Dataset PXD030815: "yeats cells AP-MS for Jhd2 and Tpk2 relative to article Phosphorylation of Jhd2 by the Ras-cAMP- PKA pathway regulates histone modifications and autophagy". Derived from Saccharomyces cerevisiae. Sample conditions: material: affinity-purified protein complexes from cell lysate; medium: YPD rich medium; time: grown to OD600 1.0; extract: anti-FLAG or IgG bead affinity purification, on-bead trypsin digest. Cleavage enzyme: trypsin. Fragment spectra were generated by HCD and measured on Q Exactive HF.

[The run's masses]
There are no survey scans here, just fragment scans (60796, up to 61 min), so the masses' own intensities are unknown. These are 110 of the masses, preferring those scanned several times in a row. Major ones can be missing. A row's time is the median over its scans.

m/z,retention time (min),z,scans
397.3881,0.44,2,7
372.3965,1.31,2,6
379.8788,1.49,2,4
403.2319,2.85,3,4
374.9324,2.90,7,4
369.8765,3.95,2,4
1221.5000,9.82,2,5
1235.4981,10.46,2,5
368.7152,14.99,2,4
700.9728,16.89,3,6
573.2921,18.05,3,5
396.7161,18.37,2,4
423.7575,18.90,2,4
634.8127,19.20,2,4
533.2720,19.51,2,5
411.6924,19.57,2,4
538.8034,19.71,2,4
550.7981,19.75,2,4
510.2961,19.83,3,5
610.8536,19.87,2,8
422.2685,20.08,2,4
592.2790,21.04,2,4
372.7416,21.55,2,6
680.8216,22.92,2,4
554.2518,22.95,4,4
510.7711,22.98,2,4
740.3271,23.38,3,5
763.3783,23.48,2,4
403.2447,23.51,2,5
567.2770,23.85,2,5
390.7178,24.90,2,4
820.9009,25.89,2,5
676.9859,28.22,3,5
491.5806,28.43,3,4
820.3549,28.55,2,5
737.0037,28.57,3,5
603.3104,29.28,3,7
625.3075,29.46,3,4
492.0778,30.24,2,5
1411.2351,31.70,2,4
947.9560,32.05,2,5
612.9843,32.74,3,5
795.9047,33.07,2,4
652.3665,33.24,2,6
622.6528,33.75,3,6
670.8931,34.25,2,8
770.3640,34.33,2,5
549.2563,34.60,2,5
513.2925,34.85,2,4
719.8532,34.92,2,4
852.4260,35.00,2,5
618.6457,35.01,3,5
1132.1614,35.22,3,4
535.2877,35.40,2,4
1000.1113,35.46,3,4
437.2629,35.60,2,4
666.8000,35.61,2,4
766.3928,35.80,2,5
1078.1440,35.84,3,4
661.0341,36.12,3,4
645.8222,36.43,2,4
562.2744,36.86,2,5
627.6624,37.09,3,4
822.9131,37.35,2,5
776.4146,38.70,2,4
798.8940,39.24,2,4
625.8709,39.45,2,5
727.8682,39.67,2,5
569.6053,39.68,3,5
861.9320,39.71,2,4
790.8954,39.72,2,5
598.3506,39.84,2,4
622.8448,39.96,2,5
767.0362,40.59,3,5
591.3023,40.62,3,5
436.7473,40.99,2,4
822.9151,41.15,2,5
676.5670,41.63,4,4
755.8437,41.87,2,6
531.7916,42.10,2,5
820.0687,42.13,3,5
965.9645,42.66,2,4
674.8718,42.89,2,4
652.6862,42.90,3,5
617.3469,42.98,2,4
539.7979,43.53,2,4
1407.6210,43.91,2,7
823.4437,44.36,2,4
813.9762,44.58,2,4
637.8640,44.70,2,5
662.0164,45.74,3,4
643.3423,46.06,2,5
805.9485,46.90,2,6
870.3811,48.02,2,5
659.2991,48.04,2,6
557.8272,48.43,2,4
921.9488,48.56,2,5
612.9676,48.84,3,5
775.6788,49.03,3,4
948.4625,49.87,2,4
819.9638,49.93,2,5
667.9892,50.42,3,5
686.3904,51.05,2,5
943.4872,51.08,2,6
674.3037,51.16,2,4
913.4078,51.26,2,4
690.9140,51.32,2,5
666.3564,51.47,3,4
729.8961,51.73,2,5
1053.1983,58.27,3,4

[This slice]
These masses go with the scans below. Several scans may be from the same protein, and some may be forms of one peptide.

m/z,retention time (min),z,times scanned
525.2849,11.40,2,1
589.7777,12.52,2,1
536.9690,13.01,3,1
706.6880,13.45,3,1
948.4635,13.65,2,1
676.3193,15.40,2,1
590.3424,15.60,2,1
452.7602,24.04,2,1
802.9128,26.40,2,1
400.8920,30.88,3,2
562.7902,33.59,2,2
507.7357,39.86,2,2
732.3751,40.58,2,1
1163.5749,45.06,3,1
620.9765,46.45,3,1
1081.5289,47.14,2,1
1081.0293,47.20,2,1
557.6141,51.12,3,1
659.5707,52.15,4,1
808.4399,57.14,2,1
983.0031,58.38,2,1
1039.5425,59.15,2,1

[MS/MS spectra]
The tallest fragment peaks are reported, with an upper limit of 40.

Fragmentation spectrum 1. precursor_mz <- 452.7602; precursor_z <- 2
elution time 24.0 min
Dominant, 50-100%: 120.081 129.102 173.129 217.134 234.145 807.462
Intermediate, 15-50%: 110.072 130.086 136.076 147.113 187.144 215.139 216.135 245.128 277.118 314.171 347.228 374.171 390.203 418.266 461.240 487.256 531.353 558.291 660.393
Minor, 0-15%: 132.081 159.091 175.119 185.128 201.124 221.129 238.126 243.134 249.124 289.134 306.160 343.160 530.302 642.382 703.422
Assignments:
217.134  a2
234.145  y2
120.081  imm(F)
129.102  y1-H2O
807.462  y7
660.393  y6
147.113  y1
245.128  b2
374.171  b3
461.240  FELA internal
314.171  ELA internal
130.086  y1-NH3
347.228  y3
390.203  FEL internal
531.353  y5
277.118  FE internal
418.266  y4
216.135  y2-H2O
558.291  b5
487.256  b4
215.139  EL-CO internal
201.124  y4-NH3++
243.134  EL internal
249.124  FE-CO internal
185.128  LA internal
642.382  y6-H2O
Candidate sequences:
1) PFELAISK [secure]

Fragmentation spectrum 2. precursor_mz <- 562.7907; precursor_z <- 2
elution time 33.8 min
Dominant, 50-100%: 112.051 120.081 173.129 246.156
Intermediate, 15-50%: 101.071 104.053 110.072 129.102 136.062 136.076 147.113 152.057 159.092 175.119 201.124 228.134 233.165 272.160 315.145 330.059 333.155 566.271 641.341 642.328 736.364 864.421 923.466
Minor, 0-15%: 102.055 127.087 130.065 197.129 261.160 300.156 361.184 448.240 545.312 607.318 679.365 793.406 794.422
Assignments:
120.081  imm(F)
246.156  y2
233.165  a2
175.119  y1
101.071  imm(Q)
736.364  y6
864.421  y7
261.160  b2
607.318  y5
102.055  imm(E)
361.184  y3
Candidate sequences:
1) FLQEFVDAR [secure]

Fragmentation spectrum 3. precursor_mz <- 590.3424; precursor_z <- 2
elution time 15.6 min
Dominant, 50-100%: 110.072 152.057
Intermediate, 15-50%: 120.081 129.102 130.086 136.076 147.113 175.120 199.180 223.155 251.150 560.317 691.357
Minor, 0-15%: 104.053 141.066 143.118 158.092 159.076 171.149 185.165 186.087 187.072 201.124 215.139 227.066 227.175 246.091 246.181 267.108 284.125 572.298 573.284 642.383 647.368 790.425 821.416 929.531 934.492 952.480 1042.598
Assignments:
110.072  imm(H)
251.150  b2
223.155  a2
129.102  y1-H2O
147.113  y1
130.086  y1-NH3
929.531  y9
821.416  b8
246.181  y2
934.492  b9
642.383  y6
284.125  PDA internal
Candidate sequences:
1) HLTVSPDAIVK [secure]

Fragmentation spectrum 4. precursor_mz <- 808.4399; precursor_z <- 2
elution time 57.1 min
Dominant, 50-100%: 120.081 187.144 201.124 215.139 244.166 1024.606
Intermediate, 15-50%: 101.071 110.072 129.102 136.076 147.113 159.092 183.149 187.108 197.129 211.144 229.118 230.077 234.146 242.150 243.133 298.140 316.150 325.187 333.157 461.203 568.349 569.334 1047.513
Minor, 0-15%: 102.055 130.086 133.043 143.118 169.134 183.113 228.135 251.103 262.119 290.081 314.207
Assignments:
120.081  imm(F)
244.166  y2
129.102  y1-H2O
147.113  y1
101.071  imm(Q)
230.077  b2
102.055  imm(E)
130.086  y1-NH3
Candidate sequences:
1) DNQQLIELTFAVPK [uncertain]

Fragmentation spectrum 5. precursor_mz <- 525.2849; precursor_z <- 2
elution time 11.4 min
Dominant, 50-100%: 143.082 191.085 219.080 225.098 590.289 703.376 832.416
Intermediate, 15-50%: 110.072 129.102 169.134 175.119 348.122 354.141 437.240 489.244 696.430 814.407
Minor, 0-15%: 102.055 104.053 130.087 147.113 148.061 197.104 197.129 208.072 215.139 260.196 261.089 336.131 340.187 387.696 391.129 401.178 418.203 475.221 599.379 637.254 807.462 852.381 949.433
Assignments:
225.098  b2
696.430  y6
354.141  b3
129.102  y1-H2O
110.072  imm(H)
147.113  y1
102.055  imm(E)
130.087  y1-NH3
260.196  y2
807.462  y7-H2O
599.379  y5
197.104  a2
336.131  b3-H2O
Candidate sequences:
1) SHEPPLELK [secure]

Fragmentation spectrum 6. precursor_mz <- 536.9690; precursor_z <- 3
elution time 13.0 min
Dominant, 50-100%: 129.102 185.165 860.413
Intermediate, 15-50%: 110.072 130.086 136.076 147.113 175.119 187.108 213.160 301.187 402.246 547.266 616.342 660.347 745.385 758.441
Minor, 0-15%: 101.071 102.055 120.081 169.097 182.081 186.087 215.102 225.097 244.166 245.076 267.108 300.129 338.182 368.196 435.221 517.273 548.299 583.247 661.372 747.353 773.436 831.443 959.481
Assignments:
129.102  y1-H2O
110.072  imm(H)
147.113  y1
758.441  y7
130.086  y1-NH3
548.299  y5
435.221  y4
102.055  imm(E)
Candidate sequences:
1) LKIEHETPLLNSSK [probable]

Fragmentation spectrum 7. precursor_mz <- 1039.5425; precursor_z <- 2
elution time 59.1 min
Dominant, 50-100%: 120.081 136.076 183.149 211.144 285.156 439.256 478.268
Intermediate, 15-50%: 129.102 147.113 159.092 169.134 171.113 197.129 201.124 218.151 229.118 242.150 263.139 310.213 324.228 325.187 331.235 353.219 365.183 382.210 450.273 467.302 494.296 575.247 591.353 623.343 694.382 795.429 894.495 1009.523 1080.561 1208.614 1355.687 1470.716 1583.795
Assignments:
211.144  PL internal
183.149  PL-CO internal
439.256  PLLD internal
478.268  b5-NH3
120.081  imm(F)
285.156  b3
136.076  imm(Y)
494.296  y4
1080.561  y10
365.183  b4-NH3
1470.716  y13
382.210  b4
324.228  PLL internal
129.102  y1-H2O
795.429  y7
218.151  y2
201.124  y2-NH3
147.113  y1
1355.687  y12
1208.614  y11
591.353  b6-NH3
325.187  NPL internal
1009.523  y9
171.113  b2
694.382  y6
1583.795  y14
331.235  y3
894.495  y8
623.343  y5
229.118  LD internal
Candidate sequences:
1) LGNPLLDFQADVTAEYLAK [secure]

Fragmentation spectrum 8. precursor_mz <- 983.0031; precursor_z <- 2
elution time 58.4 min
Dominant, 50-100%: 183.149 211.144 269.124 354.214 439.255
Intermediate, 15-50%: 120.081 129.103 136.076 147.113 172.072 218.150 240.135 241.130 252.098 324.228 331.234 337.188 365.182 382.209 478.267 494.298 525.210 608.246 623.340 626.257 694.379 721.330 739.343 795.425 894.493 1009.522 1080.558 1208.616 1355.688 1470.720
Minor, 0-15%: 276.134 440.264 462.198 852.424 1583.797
Against scan 7, this peptide measures about 113.08 Da lighter. The peaks in common include scan 7's y7, y8, y9, y10, y11, y12, y13 and y14. Shifted by that mass: that scan's b3 to 172.072 (b2 here), b4 to 269.124 (b3 here).
Assignments:
211.144  PL internal
183.149  PL-CO internal
269.124  b3
439.255  PLLD internal
354.214  a4
382.209  b4
365.182  b4-NH3
494.298  y4
478.267  b5-NH3
172.072  b2
218.150  y2
1080.558  y10
241.130  a3
324.228  PLL internal
120.081  imm(F)
136.076  imm(Y)
795.425  y7
1470.720  y13
331.234  y3
147.113  y1
1009.522  y9
623.340  y5
694.379  y6
129.103  y1-H2O
1355.688  y12
1208.616  y11
894.493  y8
252.098  b3-NH3
1583.797  y14
276.134  FQ internal
462.198  DFQA internal
Candidate sequences:
1) GNPLLDFQADVTAEYLAK [secure]

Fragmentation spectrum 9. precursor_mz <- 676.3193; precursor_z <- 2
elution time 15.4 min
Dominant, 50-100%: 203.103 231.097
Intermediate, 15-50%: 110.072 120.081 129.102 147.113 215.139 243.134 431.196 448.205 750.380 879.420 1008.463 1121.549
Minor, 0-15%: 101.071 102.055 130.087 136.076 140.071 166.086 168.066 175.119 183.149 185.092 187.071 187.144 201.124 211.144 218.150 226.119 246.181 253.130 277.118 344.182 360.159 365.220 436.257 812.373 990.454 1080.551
Assignments:
231.097  b2
203.103  a2
129.102  y1-H2O
1008.463  y9
879.420  y8
750.380  y7
215.139  EI-CO internal
147.113  y1
1121.549  y10
120.081  imm(F)
243.134  EI internal
365.220  y3
436.257  y4
218.150  y2
130.087  y1-NH3
101.071  imm(Q)
187.071  EG internal
102.055  imm(E)
344.182  b3
990.454  y9-H2O
201.124  y2-NH3
Candidate sequences:
1) TEIEEGEQAFAK [secure]

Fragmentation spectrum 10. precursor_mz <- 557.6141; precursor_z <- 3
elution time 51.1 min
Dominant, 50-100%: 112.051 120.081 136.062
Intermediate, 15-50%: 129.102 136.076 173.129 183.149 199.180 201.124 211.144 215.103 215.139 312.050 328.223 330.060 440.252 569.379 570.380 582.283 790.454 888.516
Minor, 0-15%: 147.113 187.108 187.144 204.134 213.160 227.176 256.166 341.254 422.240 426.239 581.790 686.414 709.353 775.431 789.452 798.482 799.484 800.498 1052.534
Assignments:
120.081  imm(F)
790.454  y7-H2O
129.102  y1-H2O
582.283  y10-NH3++
187.108  y2-NH3
147.113  y1
1052.534  y9
204.134  y2
581.790  y10-H2O++
Candidate sequences:
1) ETIFQDETDKIFGK [uncertain]

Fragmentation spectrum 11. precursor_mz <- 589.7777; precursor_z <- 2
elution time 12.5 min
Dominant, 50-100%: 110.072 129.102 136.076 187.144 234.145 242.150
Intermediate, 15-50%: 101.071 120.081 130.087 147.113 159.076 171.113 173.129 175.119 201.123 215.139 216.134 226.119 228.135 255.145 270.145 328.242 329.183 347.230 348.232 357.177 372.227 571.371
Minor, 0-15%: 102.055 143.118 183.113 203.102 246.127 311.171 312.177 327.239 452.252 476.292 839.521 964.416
Assignments: -
Candidate sequences: unidentified

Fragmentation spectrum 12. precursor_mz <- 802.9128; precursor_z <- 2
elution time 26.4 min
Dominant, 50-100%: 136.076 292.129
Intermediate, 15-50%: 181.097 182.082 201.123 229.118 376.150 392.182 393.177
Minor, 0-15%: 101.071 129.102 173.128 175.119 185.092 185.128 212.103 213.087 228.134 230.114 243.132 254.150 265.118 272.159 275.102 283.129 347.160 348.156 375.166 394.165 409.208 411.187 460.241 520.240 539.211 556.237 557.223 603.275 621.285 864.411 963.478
Assignments:
136.076  imm(Y)
460.241  y4
101.071  imm(Q)
864.411  y8
348.156  PSY internal
272.159  b3
254.150  b3-H2O
129.102  y1-H2O
185.128  b2
963.478  y9
Candidate sequences:
1) ALSIQEVGPSYPSEK [uncertain]

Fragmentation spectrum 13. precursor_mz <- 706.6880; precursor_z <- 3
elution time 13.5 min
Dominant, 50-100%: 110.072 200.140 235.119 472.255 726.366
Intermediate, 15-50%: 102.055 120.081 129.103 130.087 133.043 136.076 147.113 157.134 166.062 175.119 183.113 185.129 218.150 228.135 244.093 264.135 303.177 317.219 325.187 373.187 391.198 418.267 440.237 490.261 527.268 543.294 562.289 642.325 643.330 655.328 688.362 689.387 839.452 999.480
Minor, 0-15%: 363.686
Assignments:
200.140  a2
726.366  y6
235.119  PH internal
110.072  imm(H)
527.268  y4
655.328  y5
157.134  IA-CO internal
133.043  imm(C(cam))
175.119  y1
228.135  b2
839.452  y7
185.129  IA internal
264.135  y4++
244.093  NE internal
303.177  y2
999.480  y8
440.237  y3
102.055  imm(E)
325.187  b3
363.686  y6++
Candidate sequences:
1) NLPHTTLVNEC[+57.0215]IAQSHQR [secure]

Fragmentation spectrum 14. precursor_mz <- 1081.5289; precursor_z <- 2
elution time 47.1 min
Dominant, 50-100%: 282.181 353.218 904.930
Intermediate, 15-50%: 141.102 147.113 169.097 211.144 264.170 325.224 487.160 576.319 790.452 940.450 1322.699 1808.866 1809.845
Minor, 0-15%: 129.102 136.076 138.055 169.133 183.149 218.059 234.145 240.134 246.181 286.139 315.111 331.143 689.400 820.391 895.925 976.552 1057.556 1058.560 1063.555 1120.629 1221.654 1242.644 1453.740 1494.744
Assignments:
147.113  y1
218.059  b2
129.102  y1-H2O
331.143  b3
1058.560  y10 isotope
234.145  y2
1057.556  y10
Candidate sequences:
1) GC[+57.0215]LTFEPNPSPNSSPDLLSK selected as M+2 [uncertain]
2) GC[+57.0215]LTFEPN[+0.9840]PSPNSSPDLLSK selected as M+1 [outside chance]
The 1 Da shift has two readings: isotope or deamidation.

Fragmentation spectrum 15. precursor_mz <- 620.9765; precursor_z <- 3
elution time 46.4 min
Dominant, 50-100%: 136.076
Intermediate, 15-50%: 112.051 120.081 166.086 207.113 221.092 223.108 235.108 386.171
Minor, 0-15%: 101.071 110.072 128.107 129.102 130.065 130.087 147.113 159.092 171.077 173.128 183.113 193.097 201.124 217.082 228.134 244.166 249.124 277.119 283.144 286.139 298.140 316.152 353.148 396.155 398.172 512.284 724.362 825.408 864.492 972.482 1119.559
Assignments:
120.081  imm(F)
201.124  b2
724.362  y6
173.128  a2
129.102  y1-H2O
147.113  y1
825.408  y7
110.072  imm(H)
512.284  y4
972.482  y8
183.113  b2-H2O
1119.559  y9
286.139  DLG internal
316.152  b3
130.087  y1-NH3
298.140  b3-H2O
Candidate sequences:
1) VTDLGAANFFTPDHLDK [secure]

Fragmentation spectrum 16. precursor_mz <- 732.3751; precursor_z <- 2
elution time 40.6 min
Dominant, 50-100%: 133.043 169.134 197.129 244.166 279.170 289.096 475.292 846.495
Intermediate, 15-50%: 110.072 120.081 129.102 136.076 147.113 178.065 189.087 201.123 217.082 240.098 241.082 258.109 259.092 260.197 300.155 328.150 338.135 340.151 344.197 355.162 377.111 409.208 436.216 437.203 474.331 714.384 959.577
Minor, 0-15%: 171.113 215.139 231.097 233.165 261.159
Assignments:
133.043  imm(C(cam))
846.495  y8
959.577  y9
147.113  y1
189.087  a2
217.082  b2
129.102  y1-H2O
377.111  b3
260.197  y2
474.331  y4
Candidate sequences:
1) SEC[+57.0215]QLDGSLTLLK [secure]

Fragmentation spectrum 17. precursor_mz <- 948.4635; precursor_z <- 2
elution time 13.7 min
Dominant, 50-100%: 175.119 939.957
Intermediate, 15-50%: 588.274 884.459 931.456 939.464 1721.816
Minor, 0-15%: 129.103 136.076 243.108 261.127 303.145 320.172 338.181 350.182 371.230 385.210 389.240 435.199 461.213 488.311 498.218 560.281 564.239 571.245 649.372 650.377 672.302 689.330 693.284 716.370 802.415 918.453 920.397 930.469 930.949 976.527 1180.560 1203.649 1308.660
Assignments:
175.119  y1
939.957  prec-NH3++
939.464  prec-H2O++
588.274  y5
1721.816  b14
435.199  b3
1308.660  b10
716.370  y6
303.145  b2-NH3
564.239  b4
320.172  b2
693.284  b5
1180.560  b9
1203.649  y10
976.527  y8
571.245  y5-NH3
136.076  imm(Y)
Candidate sequences:
1) YRDEENIFIKPSNDR [secure]

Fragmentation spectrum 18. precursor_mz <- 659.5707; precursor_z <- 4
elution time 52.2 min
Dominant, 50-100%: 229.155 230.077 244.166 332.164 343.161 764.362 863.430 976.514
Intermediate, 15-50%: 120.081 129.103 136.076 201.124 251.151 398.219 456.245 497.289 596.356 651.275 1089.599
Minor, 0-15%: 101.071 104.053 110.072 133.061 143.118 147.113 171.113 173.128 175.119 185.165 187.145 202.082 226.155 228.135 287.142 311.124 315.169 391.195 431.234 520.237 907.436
Assignments:
244.166  y2
120.081  imm(F)
596.356  b5
129.103  y1-H2O
497.289  b4
398.219  b3
251.151  b2
226.155  y2-H2O
110.072  imm(H)
147.113  y1
101.071  imm(Q)
Candidate sequences:
1) IHFVVPTSQIDWQHDAC[+57.0215]LEDPK [probable]

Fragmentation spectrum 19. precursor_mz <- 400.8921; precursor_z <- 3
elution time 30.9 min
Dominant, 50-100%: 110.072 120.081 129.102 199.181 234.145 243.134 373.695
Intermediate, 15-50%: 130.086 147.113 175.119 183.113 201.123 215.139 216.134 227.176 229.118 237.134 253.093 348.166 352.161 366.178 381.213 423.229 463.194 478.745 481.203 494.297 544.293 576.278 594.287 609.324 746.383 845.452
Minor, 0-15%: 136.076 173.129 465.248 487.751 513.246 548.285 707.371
Assignments:
373.695  y6++
199.181  a2
129.102  y1-H2O
110.072  imm(H)
243.134  LE internal
120.081  imm(F)
234.145  y2
215.139  LE-CO internal
201.123  EV-CO internal
746.383  y6
478.745  y8-H2O++
609.324  y5
147.113  y1
423.229  y7++
130.086  y1-NH3
253.093  HD internal
366.178  EVH internal
381.213  y3
544.293  y9++
494.297  y4
845.452  y7
348.166  EVH-H2O internal
216.134  y2-H2O
352.161  VHD internal
237.134  VH internal
481.203  EVHD internal
227.176  b2
229.118  EV internal
513.246  HDIF internal
707.371  b6
487.751  y8++
465.248  VHDI internal
Candidate sequences:
1) LLEVHDIFSK [secure]

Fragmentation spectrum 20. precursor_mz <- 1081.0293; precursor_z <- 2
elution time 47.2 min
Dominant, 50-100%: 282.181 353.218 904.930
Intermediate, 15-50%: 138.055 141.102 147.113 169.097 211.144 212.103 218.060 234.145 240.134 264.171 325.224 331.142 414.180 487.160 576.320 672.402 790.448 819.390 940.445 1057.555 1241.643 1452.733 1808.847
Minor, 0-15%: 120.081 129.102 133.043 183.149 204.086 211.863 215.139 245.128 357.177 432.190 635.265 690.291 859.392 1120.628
Assignments:
1452.733  y14
1241.643  y12
218.060  b2
1057.555  y10
234.145  y2
147.113  y1
331.142  b3
414.180  b4-H2O
129.102  y1-H2O
120.081  imm(F)
432.190  b4
133.043  imm(C(cam))
690.291  b6-H2O
Candidate sequences:
1) GC[+57.0215]LTFEPNPSPNSSPDLLSK selected as M+1 [probable]

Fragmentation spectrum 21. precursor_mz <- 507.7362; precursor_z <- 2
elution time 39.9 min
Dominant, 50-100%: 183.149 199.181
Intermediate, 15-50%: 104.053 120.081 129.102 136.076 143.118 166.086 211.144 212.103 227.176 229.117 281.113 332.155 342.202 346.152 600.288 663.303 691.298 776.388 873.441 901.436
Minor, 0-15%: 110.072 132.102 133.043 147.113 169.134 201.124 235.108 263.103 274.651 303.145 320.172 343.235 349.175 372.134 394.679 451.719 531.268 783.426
Assignments:
120.081  imm(F)
129.102  y1-H2O
104.053  imm(M)
147.113  y1
Candidate sequences:
1) MSFEELMK [uncertain]

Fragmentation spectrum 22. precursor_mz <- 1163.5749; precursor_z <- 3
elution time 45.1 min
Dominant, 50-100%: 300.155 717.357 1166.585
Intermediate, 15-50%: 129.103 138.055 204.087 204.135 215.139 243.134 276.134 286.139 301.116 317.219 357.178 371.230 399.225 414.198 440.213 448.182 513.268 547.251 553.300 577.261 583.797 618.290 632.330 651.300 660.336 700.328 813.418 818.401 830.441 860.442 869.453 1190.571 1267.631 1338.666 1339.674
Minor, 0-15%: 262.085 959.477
Assignments: -
Candidate sequences: unidentified

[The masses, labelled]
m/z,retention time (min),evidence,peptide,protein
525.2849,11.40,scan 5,SHEPPLELK,ARC35
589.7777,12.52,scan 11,unknown,-
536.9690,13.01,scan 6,LKIEHETPLLNSSK,APD1
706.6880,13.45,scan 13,NLPHTTLVNEC[+57.0215]IAQSHQR,CDC53
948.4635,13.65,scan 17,YRDEENIFIKPSNDR,ARC35
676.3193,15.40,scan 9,TEIEEGEQAFAK,APD1
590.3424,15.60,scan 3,HLTVSPDAIVK,ADO1
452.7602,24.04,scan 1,PFELAISK,ARC35
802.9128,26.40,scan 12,ALSIQEVGPSYPSEK (uncertain),"ADO1, if the peptide is right"
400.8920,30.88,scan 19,LLEVHDIFSK,CDC53
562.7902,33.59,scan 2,FLQEFVDAR,ARC35
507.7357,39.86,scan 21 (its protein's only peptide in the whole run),MSFEELMK (uncertain),"SPT2, if the peptide is right (rests on one peptide)"
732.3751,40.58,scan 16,SEC[+57.0215]QLDGSLTLLK,ARC35
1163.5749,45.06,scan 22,unknown,-
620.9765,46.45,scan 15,VTDLGAANFFTPDHLDK,ADO1
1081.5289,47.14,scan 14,GC[+57.0215]LTFEPNPSPNSSPDLLSK selected as M+2 (only a guess),"LCB4, if the peptide is right"
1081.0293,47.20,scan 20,GC[+57.0215]LTFEPNPSPNSSPDLLSK selected as M+1,LCB4
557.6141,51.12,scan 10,ETIFQDETDKIFGK (uncertain),"ARC35, if the peptide is right"
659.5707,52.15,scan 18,IHFVVPTSQIDWQHDAC[+57.0215]LEDPK,APD1
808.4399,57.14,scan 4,DNQQLIELTFAVPK (uncertain),"LCB4, if the peptide is right"
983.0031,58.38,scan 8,GNPLLDFQADVTAEYLAK,ADO1
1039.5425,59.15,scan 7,LGNPLLDFQADVTAEYLAK,ADO1

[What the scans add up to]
- Scans 1, 2, 5, 16 and 17: 5 peptides of Actin-related protein 2/3 complex subunit 2 (ARC35, P53731). These scans cover residues 67-79, 131-138, 172-186, 207-215 and 230-238 of its 342 residues. Scan 10 may belong here too.
- Scans 3, 7, 8 and 15: 4 peptides of Adenosine kinase (ADO1, P47143). These scans cover residues 8-26, 133-149 and 166-176 of its 340 residues. Scan 12 may belong here too.
- Scans 6, 9 and 18: 3 peptides of Actin patches distal protein 1 (APD1, P38281). These scans cover residues 50-75 and 79-100 of its 316 residues.
- Scans 13 and 19: 2 peptides of Cell division control protein 53 (CDC53, Q12018). These scans cover residues 383-392 and 764-781 of its 815 residues.